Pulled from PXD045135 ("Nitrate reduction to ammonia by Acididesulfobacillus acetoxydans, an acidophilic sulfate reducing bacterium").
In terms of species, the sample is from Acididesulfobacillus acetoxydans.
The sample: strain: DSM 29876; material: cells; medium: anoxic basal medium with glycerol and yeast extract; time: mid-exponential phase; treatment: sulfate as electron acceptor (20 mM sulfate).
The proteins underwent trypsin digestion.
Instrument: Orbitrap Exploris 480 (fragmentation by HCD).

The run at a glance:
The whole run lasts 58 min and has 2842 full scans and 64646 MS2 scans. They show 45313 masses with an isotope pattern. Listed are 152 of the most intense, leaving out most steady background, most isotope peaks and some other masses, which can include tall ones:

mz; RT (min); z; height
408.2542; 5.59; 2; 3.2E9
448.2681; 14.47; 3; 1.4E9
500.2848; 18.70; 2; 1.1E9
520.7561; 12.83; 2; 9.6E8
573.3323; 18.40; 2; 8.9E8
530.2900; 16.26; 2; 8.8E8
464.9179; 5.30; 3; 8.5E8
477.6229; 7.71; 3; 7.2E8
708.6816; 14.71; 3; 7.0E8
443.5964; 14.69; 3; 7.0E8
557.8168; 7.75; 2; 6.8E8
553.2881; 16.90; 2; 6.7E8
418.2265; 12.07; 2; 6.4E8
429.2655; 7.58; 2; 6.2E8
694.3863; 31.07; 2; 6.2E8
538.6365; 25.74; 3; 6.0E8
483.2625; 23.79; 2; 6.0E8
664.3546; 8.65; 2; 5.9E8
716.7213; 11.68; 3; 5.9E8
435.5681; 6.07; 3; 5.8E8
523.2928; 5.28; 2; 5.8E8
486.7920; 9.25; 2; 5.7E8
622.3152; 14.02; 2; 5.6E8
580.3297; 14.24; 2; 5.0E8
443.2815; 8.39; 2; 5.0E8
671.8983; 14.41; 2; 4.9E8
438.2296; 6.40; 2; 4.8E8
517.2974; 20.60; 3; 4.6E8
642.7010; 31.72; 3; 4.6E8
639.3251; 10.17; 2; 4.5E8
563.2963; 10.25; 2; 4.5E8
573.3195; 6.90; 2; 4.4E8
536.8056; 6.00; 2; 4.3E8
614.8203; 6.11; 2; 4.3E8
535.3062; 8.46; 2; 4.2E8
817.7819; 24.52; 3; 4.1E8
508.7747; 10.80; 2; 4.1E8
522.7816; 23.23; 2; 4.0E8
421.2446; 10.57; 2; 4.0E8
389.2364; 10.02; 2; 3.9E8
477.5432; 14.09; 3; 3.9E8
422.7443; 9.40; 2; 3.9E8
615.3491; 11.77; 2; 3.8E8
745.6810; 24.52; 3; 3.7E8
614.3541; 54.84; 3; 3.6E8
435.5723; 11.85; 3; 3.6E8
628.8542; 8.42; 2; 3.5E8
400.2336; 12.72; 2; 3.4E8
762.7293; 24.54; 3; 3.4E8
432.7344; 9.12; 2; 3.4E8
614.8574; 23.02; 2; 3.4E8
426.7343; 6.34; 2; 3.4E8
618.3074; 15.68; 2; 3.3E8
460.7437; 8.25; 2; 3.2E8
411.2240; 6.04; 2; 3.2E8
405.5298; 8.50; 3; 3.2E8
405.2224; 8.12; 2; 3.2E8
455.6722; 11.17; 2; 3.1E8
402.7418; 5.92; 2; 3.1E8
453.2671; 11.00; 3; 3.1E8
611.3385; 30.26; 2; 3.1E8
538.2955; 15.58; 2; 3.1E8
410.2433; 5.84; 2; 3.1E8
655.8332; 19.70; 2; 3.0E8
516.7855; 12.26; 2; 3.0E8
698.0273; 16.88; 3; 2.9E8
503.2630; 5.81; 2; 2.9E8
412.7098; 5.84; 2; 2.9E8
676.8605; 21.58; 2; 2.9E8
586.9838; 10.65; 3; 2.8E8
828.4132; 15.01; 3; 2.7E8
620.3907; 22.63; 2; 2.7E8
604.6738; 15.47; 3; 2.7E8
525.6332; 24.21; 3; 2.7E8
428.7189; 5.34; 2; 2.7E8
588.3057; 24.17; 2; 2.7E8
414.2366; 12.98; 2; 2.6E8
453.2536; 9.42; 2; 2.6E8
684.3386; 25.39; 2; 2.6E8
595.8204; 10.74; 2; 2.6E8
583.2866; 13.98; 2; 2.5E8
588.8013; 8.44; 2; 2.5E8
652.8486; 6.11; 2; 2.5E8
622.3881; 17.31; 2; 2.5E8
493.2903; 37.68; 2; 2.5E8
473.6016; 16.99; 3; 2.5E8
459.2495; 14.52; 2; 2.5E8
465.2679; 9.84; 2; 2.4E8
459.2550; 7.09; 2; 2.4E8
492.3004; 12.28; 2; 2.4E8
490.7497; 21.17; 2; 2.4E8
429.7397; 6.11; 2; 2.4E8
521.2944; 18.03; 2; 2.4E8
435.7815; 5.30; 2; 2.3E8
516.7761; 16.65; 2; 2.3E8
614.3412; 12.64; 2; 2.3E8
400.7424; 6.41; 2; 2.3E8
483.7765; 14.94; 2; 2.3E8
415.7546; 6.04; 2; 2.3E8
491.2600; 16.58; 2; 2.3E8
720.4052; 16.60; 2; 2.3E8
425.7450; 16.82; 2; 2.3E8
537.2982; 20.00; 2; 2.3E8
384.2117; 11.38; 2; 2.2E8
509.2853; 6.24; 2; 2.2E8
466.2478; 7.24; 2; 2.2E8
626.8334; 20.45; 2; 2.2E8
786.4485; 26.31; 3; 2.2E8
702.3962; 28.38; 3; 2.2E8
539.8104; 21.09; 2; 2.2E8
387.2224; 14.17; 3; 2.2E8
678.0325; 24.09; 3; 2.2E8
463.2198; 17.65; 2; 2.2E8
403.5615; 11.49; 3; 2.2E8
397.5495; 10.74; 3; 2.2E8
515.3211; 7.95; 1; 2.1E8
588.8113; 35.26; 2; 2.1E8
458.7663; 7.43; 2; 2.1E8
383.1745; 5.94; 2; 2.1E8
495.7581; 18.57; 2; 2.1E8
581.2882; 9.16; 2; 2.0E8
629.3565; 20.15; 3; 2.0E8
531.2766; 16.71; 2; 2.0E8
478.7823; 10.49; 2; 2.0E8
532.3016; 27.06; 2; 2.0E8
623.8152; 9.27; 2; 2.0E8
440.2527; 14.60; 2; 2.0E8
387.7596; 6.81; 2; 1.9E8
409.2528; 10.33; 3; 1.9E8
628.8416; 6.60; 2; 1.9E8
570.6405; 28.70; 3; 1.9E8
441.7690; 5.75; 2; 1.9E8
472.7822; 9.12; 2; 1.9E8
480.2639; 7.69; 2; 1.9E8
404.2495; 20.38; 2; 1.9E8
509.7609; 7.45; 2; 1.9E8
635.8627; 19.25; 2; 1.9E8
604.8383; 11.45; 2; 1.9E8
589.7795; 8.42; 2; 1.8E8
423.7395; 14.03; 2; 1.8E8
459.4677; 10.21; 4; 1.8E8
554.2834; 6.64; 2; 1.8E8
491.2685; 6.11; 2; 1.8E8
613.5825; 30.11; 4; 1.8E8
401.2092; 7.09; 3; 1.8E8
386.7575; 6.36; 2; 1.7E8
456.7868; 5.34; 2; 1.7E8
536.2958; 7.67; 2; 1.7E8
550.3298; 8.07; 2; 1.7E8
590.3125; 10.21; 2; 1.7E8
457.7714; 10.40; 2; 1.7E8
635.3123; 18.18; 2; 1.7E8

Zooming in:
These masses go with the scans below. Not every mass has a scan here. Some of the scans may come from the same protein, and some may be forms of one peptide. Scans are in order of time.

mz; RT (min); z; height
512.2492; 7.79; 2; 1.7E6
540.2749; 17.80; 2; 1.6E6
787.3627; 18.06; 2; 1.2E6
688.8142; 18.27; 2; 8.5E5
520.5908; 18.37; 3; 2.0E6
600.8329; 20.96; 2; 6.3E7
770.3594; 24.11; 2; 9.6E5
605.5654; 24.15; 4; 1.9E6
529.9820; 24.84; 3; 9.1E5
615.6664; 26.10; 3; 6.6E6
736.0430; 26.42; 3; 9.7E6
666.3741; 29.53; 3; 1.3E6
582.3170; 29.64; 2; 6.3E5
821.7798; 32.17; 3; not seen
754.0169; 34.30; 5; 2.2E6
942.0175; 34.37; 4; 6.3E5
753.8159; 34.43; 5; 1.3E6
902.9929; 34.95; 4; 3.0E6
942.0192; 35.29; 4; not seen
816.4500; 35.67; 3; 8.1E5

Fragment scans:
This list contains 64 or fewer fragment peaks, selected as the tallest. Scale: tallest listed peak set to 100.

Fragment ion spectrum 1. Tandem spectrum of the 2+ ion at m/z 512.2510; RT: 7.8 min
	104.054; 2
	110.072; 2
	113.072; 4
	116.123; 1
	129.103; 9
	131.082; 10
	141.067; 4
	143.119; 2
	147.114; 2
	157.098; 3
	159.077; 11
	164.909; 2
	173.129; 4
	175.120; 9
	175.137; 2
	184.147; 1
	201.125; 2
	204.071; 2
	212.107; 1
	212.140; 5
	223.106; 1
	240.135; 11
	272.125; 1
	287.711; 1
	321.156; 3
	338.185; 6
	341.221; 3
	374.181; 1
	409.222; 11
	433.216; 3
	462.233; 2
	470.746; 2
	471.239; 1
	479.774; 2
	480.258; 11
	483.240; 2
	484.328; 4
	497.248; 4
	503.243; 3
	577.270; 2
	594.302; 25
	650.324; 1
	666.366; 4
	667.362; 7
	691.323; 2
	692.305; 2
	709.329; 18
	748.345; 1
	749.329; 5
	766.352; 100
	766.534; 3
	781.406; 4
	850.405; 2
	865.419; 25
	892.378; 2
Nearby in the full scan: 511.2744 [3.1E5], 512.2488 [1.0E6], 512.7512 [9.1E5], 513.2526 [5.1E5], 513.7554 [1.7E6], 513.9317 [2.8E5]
Labelled peaks: y7 at 766.352, y5 at 594.302, y8 at 865.419, y6 at 709.329, b3-H2O at 240.135, y4 at 480.258, b2 at 159.077, y3 at 409.222, a2 at 131.082, int VG-CO at 129.103, y1 at 175.120, y2 at 338.185, y7-NH3 at 749.329, b2-H2O at 141.067, int TV-CO at 173.129, int VG at 157.098, prec-H2O++ at 503.243, y8++ at 433.216, y2-NH3 at 321.156, int TV at 201.125, y5-NH3 at 577.270, y6-NH3 at 692.305, y6-H2O at 691.323, int VGD at 272.125, y7-H2O at 748.345
Rank 1: GTVGDNAAYR (secure)

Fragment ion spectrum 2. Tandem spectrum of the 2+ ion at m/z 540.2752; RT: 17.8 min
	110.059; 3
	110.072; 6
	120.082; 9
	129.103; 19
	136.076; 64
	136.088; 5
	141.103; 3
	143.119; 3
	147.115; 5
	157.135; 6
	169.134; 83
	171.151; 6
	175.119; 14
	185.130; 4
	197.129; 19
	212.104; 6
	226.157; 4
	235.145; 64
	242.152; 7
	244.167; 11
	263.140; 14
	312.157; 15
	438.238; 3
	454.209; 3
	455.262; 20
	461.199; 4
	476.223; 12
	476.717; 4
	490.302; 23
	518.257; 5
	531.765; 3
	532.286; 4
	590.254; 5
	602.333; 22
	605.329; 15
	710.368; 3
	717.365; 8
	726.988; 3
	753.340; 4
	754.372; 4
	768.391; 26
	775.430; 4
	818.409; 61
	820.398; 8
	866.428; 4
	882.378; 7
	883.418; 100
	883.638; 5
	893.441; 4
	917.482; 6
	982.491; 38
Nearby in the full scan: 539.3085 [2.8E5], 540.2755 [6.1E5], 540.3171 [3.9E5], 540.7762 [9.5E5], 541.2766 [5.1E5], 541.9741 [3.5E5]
Labelled peaks: y7 at 883.418, a2 at 169.134, imm(Y) at 136.076, y8 at 982.491, y6 at 768.391, y4 at 490.302, b2 at 197.129, b3 at 312.157, y5 at 605.329, y1 at 175.119, b5 at 590.254, prec-NH3++ at 531.765
Rank 1: PVDYDTLTR (secure)

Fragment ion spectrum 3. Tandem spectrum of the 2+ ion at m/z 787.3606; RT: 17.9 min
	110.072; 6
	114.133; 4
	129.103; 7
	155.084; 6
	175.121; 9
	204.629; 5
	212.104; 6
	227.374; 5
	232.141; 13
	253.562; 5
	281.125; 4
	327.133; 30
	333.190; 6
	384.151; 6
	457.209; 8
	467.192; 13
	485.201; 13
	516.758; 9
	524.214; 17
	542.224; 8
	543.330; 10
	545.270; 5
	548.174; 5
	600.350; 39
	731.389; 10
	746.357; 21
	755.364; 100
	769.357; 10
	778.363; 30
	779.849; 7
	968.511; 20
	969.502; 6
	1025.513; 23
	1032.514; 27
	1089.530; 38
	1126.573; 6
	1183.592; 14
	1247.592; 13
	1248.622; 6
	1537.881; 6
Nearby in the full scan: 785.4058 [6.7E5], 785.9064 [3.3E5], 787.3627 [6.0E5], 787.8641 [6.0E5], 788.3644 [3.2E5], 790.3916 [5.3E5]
Labelled peaks: prec-CH4SO++ at 755.364, y6 at 600.350, y11 at 1089.530, b4 at 327.133, prec-H2O++ at 778.363, y10 at 1032.514, b7-H2O at 524.214, y13-CH4SO at 1183.592, b6 at 485.201, y13 at 1247.592, b6-H2O at 467.192, y2 at 232.141, y5 at 543.330, y7 at 731.389, y1 at 175.121, y10++ at 516.758, a6 at 457.209, b7 at 542.224, y3 at 333.190, b3 at 212.104, y12-CH4SO at 1126.573, b2 at 155.084, b5 at 384.151, y11++ at 545.270
Rank 1: PGGDGTGPM[Oxidation]GMGPLTGR (probable)

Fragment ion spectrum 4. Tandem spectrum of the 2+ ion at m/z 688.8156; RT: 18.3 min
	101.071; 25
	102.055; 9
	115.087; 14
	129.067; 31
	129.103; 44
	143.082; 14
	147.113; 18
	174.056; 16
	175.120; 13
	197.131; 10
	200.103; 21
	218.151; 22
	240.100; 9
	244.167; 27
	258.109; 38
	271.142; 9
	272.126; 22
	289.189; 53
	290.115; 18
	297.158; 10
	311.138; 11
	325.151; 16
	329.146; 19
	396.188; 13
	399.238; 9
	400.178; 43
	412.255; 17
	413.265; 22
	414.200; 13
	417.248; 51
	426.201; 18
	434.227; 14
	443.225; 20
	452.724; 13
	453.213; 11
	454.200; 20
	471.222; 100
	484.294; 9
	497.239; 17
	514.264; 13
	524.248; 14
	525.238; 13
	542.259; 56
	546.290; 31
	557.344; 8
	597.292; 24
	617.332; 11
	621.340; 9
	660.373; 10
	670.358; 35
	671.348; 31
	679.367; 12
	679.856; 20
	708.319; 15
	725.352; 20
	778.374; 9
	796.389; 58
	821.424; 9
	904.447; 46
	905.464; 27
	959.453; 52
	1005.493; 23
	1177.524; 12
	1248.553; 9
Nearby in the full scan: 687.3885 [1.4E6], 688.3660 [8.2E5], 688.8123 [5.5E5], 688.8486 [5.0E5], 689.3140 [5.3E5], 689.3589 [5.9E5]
Labelled peaks: y8-H2O++ at 471.222, y7 at 796.389, y8 at 959.453, y1-H2O at 129.103, b2 at 129.067, a2 at 101.071, y5 at 597.292, b3 at 200.103, y6 at 725.352, y1 at 147.113, y6-NH3 at 708.319, y4 at 434.227, y9 at 1177.524, imm(E) at 102.055, y7-H2O at 778.374, y10 at 1248.553
Rank 1: GAAW[Dioxidation]YAQYGTEK (probable)

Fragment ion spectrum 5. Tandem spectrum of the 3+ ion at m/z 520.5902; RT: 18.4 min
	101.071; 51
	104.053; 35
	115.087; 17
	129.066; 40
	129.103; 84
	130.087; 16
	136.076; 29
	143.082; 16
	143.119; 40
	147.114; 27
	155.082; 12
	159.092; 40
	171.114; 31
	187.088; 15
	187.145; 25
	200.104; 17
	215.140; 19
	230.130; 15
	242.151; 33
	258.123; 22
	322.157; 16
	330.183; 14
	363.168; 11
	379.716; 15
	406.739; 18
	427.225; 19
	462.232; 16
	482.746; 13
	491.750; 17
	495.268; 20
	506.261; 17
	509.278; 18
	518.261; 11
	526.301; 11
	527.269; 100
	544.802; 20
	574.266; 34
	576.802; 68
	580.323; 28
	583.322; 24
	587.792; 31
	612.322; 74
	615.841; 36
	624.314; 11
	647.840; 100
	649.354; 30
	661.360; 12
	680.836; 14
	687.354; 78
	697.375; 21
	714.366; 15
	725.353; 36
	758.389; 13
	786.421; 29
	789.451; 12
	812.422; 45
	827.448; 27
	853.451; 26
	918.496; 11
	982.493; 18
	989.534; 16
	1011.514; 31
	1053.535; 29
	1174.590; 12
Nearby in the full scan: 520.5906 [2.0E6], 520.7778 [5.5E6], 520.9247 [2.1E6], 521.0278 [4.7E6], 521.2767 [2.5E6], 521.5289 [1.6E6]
Against scan 4, this peptide measures about 183.13 Da heavier. Recurring here: scan 4's b2, b3 and y1.
Labelled peaks: y1-H2O at 129.103, a2 at 101.071, y7 at 812.422, b2 at 129.066, imm(W) at 159.092, y10++ at 587.792, y9 at 1011.514, y6 at 649.354, imm(Y) at 136.076, y1 at 147.114, b3 at 200.104, y9++ at 506.261, y8-NH3++ at 462.232, y1-NH3 at 130.087, y11++ at 680.836, y10 at 1174.590, int YAQ at 363.168
Rank 1: GAAWYAQYGTEKSK (secure)
Likely also present: MNKAELVAAVAEKTDM[Oxidation]SKK (4+, m/z 520.78): y4 at 509.278, b5 at 574.266, b6 at 687.354, y6 at 725.353, b7 at 786.421, y7 at 853.451, y8 at 982.493, y9 at 1053.535

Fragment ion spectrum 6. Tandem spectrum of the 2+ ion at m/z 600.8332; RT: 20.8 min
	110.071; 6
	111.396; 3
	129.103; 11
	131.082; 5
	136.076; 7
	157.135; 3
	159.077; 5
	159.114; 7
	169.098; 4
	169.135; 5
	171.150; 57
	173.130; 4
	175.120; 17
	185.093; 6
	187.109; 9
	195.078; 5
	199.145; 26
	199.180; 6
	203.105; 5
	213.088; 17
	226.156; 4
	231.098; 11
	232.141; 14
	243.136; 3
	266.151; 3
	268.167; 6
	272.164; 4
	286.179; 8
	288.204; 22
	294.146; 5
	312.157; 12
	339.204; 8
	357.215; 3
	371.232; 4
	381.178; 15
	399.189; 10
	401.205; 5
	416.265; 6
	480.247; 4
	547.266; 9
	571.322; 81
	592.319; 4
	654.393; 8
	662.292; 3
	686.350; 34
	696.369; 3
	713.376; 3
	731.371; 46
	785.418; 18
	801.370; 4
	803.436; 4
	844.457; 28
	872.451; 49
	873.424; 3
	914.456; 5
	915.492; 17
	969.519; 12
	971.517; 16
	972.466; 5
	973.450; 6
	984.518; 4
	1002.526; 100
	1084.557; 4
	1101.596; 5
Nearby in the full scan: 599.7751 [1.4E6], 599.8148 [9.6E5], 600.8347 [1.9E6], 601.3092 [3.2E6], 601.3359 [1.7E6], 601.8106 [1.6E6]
Labelled peaks: y9 at 1002.526, a2 at 171.150, y6 at 731.371, y7 at 844.457, b2 at 199.145, y8 at 915.492, y1 at 175.120, int VS at 187.109, b3 at 286.179, b4-H2O at 339.204, int VS-CO at 159.114, b3-H2O at 268.167, y3 at 416.265, int SA at 159.077, int SA-CO at 131.082, y10 at 1101.596, int SALE at 401.205, int VS-H2O at 169.098, y9-H2O at 984.518, int SAL at 272.164, prec-NH3++ at 592.319, int VSAL at 371.232, b4 at 357.215, int LE at 243.136
Rank 1: VVSALEGELQR (secure)
Likely also present: ETVSVDPADLR (2+, m/z 601.31): b2 at 231.098, y2 at 288.204, y5 at 571.322, y6 at 686.350, y7 at 785.418, y8 at 872.451, y9 at 971.517

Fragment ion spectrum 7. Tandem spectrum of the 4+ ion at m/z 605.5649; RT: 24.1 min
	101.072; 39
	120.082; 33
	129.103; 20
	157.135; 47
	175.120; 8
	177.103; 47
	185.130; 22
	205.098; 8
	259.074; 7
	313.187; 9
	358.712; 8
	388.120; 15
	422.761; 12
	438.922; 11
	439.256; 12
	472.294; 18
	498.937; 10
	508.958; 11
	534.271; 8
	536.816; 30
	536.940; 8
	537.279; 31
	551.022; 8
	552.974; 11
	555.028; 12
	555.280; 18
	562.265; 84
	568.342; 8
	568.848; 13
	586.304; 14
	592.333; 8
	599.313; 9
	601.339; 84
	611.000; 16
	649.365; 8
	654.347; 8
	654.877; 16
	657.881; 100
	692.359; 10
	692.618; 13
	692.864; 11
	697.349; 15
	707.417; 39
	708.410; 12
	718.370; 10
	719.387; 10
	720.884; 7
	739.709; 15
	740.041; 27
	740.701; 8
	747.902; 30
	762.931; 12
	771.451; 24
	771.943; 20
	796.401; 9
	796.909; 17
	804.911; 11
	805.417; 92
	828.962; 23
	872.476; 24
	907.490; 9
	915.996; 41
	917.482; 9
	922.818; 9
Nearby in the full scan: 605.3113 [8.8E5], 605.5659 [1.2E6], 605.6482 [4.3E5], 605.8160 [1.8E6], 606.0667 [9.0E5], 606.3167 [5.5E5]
Labelled peaks: y12++ at 657.881, y11++ at 601.339, a2 at 157.135, y17++ at 915.996, y13++ at 707.417, imm(Q) at 101.072, y10++ at 536.816, y16++ at 872.476, y14++ at 771.451, y15++ at 828.962, b2 at 185.130, y9++ at 472.294, y17+++ at 611.000, y12+++ 13C at 439.256, y8++ at 422.761, y14-NH3++ at 762.931, y12+++ at 438.922, y15+++ at 552.974, y17-NH3++ at 907.490, b3 at 313.187, y1 at 175.120, y12-NH3++ at 649.365, y7++ at 358.712, y11-H2O++ at 592.333
Rank 1: ALQEM[Oxidation]SSDQVIEEVKASGLRGR (secure)

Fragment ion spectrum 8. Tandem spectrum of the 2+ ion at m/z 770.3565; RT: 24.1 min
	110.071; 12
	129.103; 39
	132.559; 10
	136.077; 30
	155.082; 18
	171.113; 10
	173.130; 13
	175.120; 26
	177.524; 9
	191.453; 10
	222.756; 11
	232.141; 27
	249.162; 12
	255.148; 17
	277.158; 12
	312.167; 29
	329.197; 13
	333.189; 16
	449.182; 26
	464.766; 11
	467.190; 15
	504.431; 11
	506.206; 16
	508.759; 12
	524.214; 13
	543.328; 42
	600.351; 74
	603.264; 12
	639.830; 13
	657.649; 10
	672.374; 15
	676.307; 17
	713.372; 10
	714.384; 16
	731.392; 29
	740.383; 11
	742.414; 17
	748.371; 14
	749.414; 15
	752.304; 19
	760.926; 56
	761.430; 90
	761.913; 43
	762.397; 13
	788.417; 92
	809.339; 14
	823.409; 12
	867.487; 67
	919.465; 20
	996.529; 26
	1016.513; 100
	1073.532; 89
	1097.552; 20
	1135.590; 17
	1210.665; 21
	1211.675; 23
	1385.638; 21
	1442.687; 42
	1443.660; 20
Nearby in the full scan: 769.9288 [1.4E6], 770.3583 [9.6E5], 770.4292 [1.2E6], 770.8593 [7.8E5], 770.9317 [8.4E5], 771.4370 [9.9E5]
Labelled peaks: y10 at 1016.513, y8 at 788.417, y11 at 1073.532, y6 at 600.351, y5 at 543.328, y7 at 731.392, y2 at 232.141, b6-H2O at 449.182, y1 at 175.120, y15 at 1385.638, y9 at 919.465, b9 at 752.304, b2 at 155.082, b7-H2O at 506.206, y3 at 333.189, b6 at 467.190, b10 at 809.339, b7 at 524.214, y10++ at 508.759, b8-H2O at 603.264, y7-H2O at 713.372
Rank 1: PGGDGT[Dehydrated]GPMGMGPLTGR (uncertain); PGGD[Dehydrated]GTGPMGMGPLTGR (uncertain)
The fragments leave the site open.

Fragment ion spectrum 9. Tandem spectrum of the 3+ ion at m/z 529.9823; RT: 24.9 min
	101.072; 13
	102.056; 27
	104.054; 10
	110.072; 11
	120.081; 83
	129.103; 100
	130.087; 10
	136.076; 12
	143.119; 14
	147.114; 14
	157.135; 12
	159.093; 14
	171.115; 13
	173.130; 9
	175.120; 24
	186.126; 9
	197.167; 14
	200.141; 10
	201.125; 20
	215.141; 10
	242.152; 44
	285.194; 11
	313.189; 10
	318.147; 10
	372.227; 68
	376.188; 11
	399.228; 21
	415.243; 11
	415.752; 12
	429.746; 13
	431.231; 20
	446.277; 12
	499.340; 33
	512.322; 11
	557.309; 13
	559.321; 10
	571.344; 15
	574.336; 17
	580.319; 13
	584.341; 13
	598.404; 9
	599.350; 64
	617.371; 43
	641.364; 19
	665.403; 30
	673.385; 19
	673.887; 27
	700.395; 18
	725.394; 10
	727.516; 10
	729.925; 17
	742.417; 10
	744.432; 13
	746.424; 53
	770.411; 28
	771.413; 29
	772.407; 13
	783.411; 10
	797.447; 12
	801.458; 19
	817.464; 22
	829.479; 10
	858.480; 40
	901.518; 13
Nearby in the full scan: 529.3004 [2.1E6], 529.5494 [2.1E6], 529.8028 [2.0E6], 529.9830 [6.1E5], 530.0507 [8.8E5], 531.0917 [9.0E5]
Labelled peaks: y1-H2O at 129.103, imm(F) at 120.081, b5-H2O at 599.350, b5 at 617.371, y9 at 858.480, y13++ at 673.887, y8 at 801.458, y5 at 574.336, y1 at 147.114, y5-NH3 at 557.309, imm(Q) at 101.072, y7 at 744.432, y9++ at 429.746, b9 at 901.518, y4 at 446.277, int IFD at 376.188, y1-NH3 at 130.087
Rank 1: KIIFDIGGGIQNGKK (secure)
Likely also present: LRLEEEFGGEVEKVPVKR (4+, m/z 529.30): y1 at 175.120, y4 at 499.340, b4 at 512.322, y5 at 598.404, b5 at 641.364, b6 at 770.411

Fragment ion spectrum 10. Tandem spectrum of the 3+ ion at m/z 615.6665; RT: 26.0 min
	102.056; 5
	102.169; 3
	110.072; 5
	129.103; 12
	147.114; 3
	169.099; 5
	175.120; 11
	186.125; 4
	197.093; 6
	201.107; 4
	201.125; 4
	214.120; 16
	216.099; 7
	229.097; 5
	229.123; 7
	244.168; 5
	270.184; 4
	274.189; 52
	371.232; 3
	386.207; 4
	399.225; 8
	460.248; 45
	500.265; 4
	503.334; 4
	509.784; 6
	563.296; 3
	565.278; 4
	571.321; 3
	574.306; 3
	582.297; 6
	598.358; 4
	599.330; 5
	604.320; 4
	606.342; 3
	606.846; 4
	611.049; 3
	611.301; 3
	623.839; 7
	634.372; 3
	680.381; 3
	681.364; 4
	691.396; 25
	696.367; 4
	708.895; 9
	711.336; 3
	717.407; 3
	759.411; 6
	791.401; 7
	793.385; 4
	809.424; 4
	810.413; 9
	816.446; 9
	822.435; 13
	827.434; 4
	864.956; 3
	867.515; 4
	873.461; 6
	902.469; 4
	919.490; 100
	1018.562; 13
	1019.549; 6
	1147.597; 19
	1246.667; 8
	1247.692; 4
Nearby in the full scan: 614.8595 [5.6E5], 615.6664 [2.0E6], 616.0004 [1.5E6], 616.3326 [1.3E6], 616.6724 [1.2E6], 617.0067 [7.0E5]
Labelled peaks: y8 at 919.490, y8++ at 460.248, y6 at 691.396, y10 at 1147.597, b2 at 214.120, y7 at 822.435, y9 at 1018.562, y1-H2O at 129.103, b8-NH3 at 810.413, y13++ at 708.895, y15++ at 816.446, y11 at 1246.667, int GLVE at 399.225, y11++ at 623.839, int NT at 216.099, y16++ at 873.461, b6-NH3 at 582.297, y14++ at 759.411, b2-NH3 at 197.093, y9++ at 509.784, int NN at 229.097, imm(E) at 102.056, y4 at 503.334, int GLV at 270.184, b8 at 827.434, b8-H2O at 809.424, a2 at 186.125, int SL at 201.125, b7-NH3 at 681.364, int NTGL at 386.207, y8-NH3 at 902.469, y10++ at 574.306, y1 at 147.114, y12++ at 680.381, int TGLV at 371.232, y16-NH3++ at 864.956, y5 at 634.372
Rank 1: VNNTGLVEVPMGMSLRK (secure)

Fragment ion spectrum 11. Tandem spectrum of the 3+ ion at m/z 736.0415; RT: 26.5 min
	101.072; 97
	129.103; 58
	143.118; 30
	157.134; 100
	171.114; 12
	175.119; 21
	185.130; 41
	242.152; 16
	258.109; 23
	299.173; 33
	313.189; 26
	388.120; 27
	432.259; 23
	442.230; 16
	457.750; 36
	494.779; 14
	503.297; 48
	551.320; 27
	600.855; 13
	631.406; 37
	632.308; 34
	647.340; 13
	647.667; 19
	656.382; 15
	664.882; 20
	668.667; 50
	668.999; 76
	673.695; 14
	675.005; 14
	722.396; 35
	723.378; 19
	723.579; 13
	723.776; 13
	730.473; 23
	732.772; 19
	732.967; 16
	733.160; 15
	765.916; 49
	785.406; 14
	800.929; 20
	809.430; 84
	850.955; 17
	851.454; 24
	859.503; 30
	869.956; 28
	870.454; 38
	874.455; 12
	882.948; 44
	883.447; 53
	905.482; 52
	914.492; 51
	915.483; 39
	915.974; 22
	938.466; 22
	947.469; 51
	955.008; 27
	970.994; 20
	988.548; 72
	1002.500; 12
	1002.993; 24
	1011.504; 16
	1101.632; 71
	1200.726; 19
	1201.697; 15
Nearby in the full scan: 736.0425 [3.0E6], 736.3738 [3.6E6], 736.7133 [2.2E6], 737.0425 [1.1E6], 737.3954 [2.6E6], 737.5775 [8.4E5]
Compared with scan 7, this peptide measures about 213.13 Da lighter. Shared peaks include scan 7's b2, b3 and y1. Moved by the same mass, divided by the ion's charge: that scan's y11++ to 494.779 (y9++ here), y12++ to 551.320 (y10++ here), y13++ to 600.855 (y11++ here), y14++ to 664.882 (y12++ here), y15++ to 722.396 (y13++ here).
Labelled peaks: a2 at 157.134, imm(Q) at 101.072, y15++ at 809.430, y9 at 988.548, y10 at 1101.632, y16++ 13C at 883.447, y17++ at 947.469, y14++ at 765.916, y5 at 503.297, y16++ at 882.948, b2 at 185.130, y13++ at 722.396, int GL-CO at 143.118, y8 at 859.503, y10++ at 551.320, b3 at 313.189, y18-NH3++ at 1002.993, y16-CH4SO++ 13C at 851.454, int QE at 258.109, y4 at 432.259, y17-H2O++ at 938.466, y1 at 175.119, y12++ at 664.882, y16-CH4SO++ at 850.955, b4 at 442.230, int LQ at 242.152, y18++ at 1011.504, y9++ at 494.779, y11++ at 600.855, int GL at 171.114, y18-H2O++ at 1002.500
Rank 1: ALQEM[Oxidation]SSDQVIEEVKASGLR (secure)

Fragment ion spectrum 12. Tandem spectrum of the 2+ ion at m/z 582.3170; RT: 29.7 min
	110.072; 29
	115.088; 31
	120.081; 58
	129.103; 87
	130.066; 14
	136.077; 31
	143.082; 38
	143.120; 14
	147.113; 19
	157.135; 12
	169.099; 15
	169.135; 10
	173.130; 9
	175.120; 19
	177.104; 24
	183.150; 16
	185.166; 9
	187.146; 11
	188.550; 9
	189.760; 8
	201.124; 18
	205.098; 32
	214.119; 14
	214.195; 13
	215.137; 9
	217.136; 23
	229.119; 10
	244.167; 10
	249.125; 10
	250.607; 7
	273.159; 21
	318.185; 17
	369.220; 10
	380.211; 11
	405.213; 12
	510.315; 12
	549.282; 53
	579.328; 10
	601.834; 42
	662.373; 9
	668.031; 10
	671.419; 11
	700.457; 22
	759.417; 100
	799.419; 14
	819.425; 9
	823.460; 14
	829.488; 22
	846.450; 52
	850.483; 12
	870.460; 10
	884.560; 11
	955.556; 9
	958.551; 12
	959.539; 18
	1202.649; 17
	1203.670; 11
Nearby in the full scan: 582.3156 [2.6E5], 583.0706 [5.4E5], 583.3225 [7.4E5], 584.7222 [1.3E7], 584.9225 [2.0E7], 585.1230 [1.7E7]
Labelled peaks: y7 at 759.417, imm(F) at 120.081, y5 at 549.282, y8 at 846.450, b2 at 205.098, imm(Y) at 136.077, a2 at 177.104, y1 at 175.120, y9 at 959.539, b3 at 318.185, b4 at 405.213, y7++ at 380.211, y6 at 662.373
Rank 1: GFLSPLPGYGR (secure)

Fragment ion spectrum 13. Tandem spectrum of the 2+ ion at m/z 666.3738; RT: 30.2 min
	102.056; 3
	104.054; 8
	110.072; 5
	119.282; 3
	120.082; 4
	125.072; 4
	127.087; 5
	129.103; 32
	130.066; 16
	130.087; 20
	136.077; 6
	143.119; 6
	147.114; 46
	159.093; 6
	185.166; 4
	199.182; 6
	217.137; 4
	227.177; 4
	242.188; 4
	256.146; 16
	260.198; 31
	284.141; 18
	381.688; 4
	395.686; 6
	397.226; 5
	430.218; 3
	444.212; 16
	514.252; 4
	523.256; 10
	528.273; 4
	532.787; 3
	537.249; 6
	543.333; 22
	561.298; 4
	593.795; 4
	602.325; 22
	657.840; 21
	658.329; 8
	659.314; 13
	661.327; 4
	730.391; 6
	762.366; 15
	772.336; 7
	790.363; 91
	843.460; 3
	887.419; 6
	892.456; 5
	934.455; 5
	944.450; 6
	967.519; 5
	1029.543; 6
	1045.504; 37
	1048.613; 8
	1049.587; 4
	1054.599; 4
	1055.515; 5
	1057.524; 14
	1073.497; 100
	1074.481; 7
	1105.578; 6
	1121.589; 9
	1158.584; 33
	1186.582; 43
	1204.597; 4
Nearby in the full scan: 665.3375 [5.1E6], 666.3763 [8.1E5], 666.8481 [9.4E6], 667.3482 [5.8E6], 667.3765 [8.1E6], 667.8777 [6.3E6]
Labelled peaks: y1 at 147.114, y1-H2O at 129.103, y1-NH3 at 130.087, y8 at 730.391, a2 at 199.182, y11 at 1105.578, b2 at 227.177, imm(F) at 120.082, y9 at 843.460
Rank 1: IIFDIGGGIQNGK (probable)
Likely also present: ELREMMPWLK (2+, m/z 666.85): y2 at 260.198, y4 at 543.333, b6 at 790.363, b7 at 887.419, y7 at 934.455, b8 at 1073.497, b9 at 1186.582

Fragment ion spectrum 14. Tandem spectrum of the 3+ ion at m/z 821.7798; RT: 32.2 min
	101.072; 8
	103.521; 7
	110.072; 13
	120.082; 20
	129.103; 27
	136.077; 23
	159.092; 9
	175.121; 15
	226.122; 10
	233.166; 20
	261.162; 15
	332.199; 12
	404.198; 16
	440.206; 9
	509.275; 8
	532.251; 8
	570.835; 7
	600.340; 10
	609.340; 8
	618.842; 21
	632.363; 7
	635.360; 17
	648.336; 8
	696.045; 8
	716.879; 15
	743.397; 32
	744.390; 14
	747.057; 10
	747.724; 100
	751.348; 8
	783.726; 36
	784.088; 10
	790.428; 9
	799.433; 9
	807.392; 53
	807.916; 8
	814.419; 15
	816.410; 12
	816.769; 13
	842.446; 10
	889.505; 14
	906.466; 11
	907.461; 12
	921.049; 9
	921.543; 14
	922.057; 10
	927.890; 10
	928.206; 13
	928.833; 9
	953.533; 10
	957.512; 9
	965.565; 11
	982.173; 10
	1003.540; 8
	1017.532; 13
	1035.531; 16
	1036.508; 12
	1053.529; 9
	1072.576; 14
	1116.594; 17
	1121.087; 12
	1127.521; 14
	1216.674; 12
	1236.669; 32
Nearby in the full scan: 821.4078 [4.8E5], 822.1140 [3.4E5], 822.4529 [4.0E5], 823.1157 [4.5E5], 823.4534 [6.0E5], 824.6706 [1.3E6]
Labelled peaks: y7 at 807.392, y7-CH4SO at 743.397, imm(F) at 120.082, a2 at 233.166, y7++ at 404.198, y1 at 175.121, b2 at 261.162, b12 at 1216.674, b3 at 332.199, y8 at 906.466, y22+++ at 784.088
Rank 1: IFALTGKVNNTGLVEVPM[Oxidation]GMSLR (uncertain); IFALTGKVNNTGLVEVPMGM[Oxidation]SLR (uncertain)
The fragments leave the site open.

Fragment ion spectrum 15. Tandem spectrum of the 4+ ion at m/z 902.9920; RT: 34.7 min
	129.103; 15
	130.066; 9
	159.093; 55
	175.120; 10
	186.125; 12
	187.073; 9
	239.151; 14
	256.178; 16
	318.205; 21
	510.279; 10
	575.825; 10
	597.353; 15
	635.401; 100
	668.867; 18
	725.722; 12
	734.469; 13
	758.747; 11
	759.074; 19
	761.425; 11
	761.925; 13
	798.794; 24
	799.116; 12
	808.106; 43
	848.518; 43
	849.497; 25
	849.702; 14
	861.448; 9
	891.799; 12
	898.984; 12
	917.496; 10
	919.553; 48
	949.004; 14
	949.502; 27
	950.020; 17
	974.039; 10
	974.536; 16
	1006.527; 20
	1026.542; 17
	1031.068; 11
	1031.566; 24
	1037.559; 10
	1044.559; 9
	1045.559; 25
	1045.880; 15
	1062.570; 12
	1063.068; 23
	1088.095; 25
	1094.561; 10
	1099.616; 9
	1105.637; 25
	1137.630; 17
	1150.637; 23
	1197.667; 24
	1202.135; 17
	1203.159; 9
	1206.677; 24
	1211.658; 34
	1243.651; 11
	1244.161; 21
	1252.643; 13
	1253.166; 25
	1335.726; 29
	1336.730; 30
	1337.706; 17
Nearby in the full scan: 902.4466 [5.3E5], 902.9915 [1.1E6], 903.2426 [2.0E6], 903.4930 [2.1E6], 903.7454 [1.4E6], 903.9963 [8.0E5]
Labelled peaks: y5 at 635.401, imm(W) at 159.093, y8 at 919.553, y7 at 848.518, b12 at 1336.730, y11 at 1335.726, y9 at 1105.637, b20++ at 1088.095, b19++ 13C at 1031.566, y10 at 1206.677, b11 at 1150.637, y5++ at 318.205, b23-NH3++ at 1244.161, b21+++ 13C at 759.074, b12++ at 668.867, b21++ at 1137.630, b22++ at 1202.135, b18++ 13C at 974.536, b2 at 256.178, b5 at 597.353, b2-NH3 at 239.151, b23++ at 1252.643, y6 at 734.469, b14++ 13C at 761.925, b20+++ at 725.722, int GK at 186.125, b19++ at 1031.068, b14++ at 761.425, b21+++ at 758.747, b23-H2O++ at 1243.651, b11++ at 575.825, y1 at 175.120, b18++ at 974.039, b10-H2O++ at 510.279, b17++ at 917.496, b10 at 1037.559, y19-H2O++ at 1099.616, y18++ at 1044.559
Rank 1: VRPPFPAQSGLWGKPTNINNVETWANVPHILR (secure)

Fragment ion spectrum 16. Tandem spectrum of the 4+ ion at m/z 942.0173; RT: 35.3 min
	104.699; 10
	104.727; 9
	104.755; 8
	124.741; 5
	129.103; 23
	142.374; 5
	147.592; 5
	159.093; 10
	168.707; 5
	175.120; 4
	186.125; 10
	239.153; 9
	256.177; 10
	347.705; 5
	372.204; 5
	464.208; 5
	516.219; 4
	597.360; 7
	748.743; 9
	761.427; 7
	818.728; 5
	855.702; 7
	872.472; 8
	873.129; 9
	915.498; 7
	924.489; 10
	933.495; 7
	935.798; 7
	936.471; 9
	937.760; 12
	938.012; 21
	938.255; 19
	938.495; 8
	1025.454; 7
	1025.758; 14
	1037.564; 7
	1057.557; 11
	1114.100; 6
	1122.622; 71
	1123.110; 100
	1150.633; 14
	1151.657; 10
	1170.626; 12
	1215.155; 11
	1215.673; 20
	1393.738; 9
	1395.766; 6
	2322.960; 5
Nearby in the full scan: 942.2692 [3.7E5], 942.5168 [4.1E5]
Against scan 15, the neutral mass is about 156.10 Da heavier. The peaks in common include scan 15's b2, b5, b10, b11, b14++ and y1. Moved by the same mass, divided by the ion's charge: scan 15's y18++ to 1122.622 (y19++ here).
Labelled peaks: y19++ at 1122.622, prec-NH3++++ 13C at 938.012, prec-NH3++++ 13C2 at 938.255, b11 at 1150.633, prec-NH3++++ at 937.760, y31+++ at 1170.626, y21++ at 1215.155, b2 at 256.177, imm(W) at 159.093, y19+++ at 748.743, b13 at 1393.738, b2-NH3 at 239.153, y22+++ at 872.472, b14++ at 761.427, b10 at 1037.564, b5 at 597.360, y19-NH3++ at 1114.100, int WGK at 372.204, b6++ at 347.705, y1 at 175.120
Rank 1: VRPPFPAQSGLWGKPTNINNVETWANVPHILRR (probable)

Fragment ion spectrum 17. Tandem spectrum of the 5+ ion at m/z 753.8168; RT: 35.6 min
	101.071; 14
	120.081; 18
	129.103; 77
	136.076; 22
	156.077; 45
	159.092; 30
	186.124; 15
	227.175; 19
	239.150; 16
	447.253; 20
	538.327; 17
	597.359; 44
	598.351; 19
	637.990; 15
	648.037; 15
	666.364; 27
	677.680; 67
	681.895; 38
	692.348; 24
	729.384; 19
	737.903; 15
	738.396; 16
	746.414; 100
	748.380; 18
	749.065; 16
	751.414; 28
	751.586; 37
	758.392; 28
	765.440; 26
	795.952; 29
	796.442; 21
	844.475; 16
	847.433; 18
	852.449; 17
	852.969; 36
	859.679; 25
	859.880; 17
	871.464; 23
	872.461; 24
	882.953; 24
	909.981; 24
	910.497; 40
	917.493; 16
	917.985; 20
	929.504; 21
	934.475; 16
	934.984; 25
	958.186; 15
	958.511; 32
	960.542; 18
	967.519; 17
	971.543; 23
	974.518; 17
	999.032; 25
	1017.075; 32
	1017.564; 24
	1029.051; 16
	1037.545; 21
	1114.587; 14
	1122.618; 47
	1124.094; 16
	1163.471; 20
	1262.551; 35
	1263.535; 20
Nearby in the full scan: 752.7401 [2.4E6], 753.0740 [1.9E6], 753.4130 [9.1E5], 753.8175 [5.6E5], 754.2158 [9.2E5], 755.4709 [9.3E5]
Same neutral mass as scan 16, in a different charge state and at about the same time. Shared peaks include scan 16's b5, b10, y19++ and y22+++.
Labelled peaks: y12++ at 746.414, y19++ at 1122.618, b5 at 597.359, y11++ at 681.895, y14++ at 852.969, imm(W) at 159.092, y13++ at 795.952, b7 at 765.440, y15++ at 909.981, y22+++ at 872.461, b10 at 1037.545, b8++ at 447.253, b2-NH3++ at 120.081, y9++ at 538.327, b2-NH3 at 239.150, b17++ at 917.493, y12-NH3++ at 737.903, y25+++ at 958.186, imm(Q) at 101.071
Rank 1: VRPPFPAQSGLWGKPTNINNVETWANVPHILRR (probable)

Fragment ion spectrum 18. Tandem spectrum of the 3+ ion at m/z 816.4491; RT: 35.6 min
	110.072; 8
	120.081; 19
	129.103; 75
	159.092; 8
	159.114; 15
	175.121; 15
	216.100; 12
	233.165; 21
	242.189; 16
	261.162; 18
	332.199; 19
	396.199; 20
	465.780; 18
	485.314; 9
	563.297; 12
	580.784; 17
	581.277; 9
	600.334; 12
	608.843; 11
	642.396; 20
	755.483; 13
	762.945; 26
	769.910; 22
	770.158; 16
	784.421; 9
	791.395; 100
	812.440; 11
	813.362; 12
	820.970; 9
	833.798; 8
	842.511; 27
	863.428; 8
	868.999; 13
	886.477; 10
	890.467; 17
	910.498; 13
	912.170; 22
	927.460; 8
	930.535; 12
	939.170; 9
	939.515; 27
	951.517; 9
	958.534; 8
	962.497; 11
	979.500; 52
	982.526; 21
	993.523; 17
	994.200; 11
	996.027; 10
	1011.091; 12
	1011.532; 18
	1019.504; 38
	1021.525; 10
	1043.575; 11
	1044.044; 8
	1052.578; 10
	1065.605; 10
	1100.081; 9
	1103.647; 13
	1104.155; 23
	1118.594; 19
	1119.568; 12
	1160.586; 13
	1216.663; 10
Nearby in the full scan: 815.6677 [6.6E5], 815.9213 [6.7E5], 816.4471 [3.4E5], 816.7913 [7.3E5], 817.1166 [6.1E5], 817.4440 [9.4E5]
Labelled peaks: y7 at 791.395, y9 at 1019.504, a2 at 233.165, y7++ at 396.199, y10 at 1118.594, b3 at 332.199, imm(F) at 120.081, b2 at 261.162, y19-NH3++ at 993.523, y8 at 890.467, y1 at 175.121, b17-NH3++ at 868.999, y5 at 563.297, b12-NH3++ at 600.334, b12++ at 608.843, b12 at 1216.663, y18++ at 951.517
Rank 1: IFALTGKVNNTGLVEVPMGMSLR (probable)
Likely also present: LKSVGILPKELAENLSITGPVLR (3+, m/z 816.50): b2 at 242.189, b5 at 485.314, y6 at 642.396, y7 at 755.483, y8 at 842.511

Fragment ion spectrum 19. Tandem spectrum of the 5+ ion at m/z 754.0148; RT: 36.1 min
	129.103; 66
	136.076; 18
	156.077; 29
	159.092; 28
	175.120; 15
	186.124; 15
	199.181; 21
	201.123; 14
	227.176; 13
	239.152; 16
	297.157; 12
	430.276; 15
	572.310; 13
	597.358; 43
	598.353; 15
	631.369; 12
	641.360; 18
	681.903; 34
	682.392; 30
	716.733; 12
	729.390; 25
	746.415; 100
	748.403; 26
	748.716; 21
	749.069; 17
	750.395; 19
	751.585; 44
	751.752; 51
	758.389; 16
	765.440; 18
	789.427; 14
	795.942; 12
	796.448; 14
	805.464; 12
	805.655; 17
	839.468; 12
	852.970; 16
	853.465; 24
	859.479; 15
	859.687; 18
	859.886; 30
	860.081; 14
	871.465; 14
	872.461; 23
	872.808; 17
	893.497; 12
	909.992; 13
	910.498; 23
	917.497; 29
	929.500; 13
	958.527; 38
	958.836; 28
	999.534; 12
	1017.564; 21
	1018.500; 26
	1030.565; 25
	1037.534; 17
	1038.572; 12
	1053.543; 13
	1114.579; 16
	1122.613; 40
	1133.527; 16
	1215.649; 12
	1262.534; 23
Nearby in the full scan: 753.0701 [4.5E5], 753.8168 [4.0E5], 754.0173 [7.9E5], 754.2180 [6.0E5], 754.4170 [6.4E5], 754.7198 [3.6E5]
Labelled peaks: y12++ at 746.415, b5 at 597.358, y19++ at 1122.613, y11++ at 681.903, b17++ at 917.497, imm(W) at 159.092, b7-NH3 at 748.403, y14++ 13C at 853.465, y22+++ at 872.461, y15++ 13C at 910.498, prec-NH3^5 at 750.395, b7 at 765.440, b10 at 1037.534, b2-NH3 at 239.152, y14++ at 852.970, y1 at 175.120, y13++ 13C at 796.448, y15++ at 909.992, int PAQ at 297.157, b8 at 893.497, y13++ at 795.942, y10++ at 631.369
Rank 1: VRPPFPAQSGLWGKPTNINNVETWANVPHILRR picked at isotope +1 (probable)

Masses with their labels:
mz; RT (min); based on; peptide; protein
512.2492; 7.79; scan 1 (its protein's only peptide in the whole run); GTVGDNAAYR; Antibiotic biosynthesis monooxygenase (A0A8S0WFM0) (rests on one peptide)
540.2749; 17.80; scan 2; PVDYDTLTR; NADH:ubiquinone reductase (H+-translocating) (A0A8S0WF70)
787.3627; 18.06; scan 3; PGGDGTGPM[Oxidation]GMGPLTGR; DUF5320 domain-containing protein (A0A8S0W841)
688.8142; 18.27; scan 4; GAAW[Dioxidation]YAQYGTEK; NADH:ubiquinone reductase (H+-translocating) (A0A8S0WF70)
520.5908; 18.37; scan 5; GAAWYAQYGTEKSK; NADH:ubiquinone reductase (H+-translocating) (A0A8S0WF70)
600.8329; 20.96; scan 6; VVSALEGELQR; NADH:ubiquinone reductase (H+-translocating) (A0A8S0WF70)
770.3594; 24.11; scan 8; PGGDGT[Dehydrated]GPMGMGPLTGR (site uncertain); DUF5320 domain-containing protein (A0A8S0W841)
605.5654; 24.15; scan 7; ALQEM[Oxidation]SSDQVIEEVKASGLRGR; NADH:ubiquinone reductase (H+-translocating) (A0A8S0WF70)
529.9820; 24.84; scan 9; KIIFDIGGGIQNGKK; NADH:ubiquinone reductase (H+-translocating) (A0A8S0WF70)
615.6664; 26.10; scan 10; VNNTGLVEVPMGMSLRK; NADH:ubiquinone reductase (H+-translocating) (A0A8S0WF70)
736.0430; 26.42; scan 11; ALQEM[Oxidation]SSDQVIEEVKASGLR; NADH:ubiquinone reductase (H+-translocating) (A0A8S0WF70)
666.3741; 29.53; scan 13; IIFDIGGGIQNGK; NADH:ubiquinone reductase (H+-translocating) (A0A8S0WF70)
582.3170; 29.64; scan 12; GFLSPLPGYGR; DUF5320 domain-containing protein (A0A8S0W841)
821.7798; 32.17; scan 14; IFALTGKVNNTGLVEVPM[Oxidation]GMSLR (site uncertain); NADH:ubiquinone reductase (H+-translocating) (A0A8S0WF70)
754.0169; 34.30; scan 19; VRPPFPAQSGLWGKPTNINNVETWANVPHILRR picked at isotope +1; NADH:ubiquinone reductase (H+-translocating) (A0A8S0WF70)
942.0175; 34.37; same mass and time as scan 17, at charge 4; VRPPFPAQSGLWGKPTNINNVETWANVPHILRR; NADH:ubiquinone reductase (H+-translocating) (A0A8S0WF70)
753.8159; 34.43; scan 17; VRPPFPAQSGLWGKPTNINNVETWANVPHILRR; NADH:ubiquinone reductase (H+-translocating) (A0A8S0WF70)
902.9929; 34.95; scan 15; VRPPFPAQSGLWGKPTNINNVETWANVPHILR; NADH:ubiquinone reductase (H+-translocating) (A0A8S0WF70)
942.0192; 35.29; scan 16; VRPPFPAQSGLWGKPTNINNVETWANVPHILRR; NADH:ubiquinone reductase (H+-translocating) (A0A8S0WF70)
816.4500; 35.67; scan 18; IFALTGKVNNTGLVEVPMGMSLR; NADH:ubiquinone reductase (H+-translocating) (A0A8S0WF70)

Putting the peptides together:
- Scans 2, 4, 5, 6, 7, 9, 10, 11, 13, 14, 15, 16, 17, 18 and 19: 12 peptides of NADH:ubiquinone reductase (H+-translocating) (DEACI_0615, A0A8S0WF70). These scans cover residues 81-91, 203-224, 360-406, 410-447 and 469-477 of its 654 residues.
- Scans 3, 8 and 12: 2 peptides of DUF5320 domain-containing protein (DEACI_2116, A0A8S0W841). These scans cover residues 2-18 and 30-40 of its 107 residues.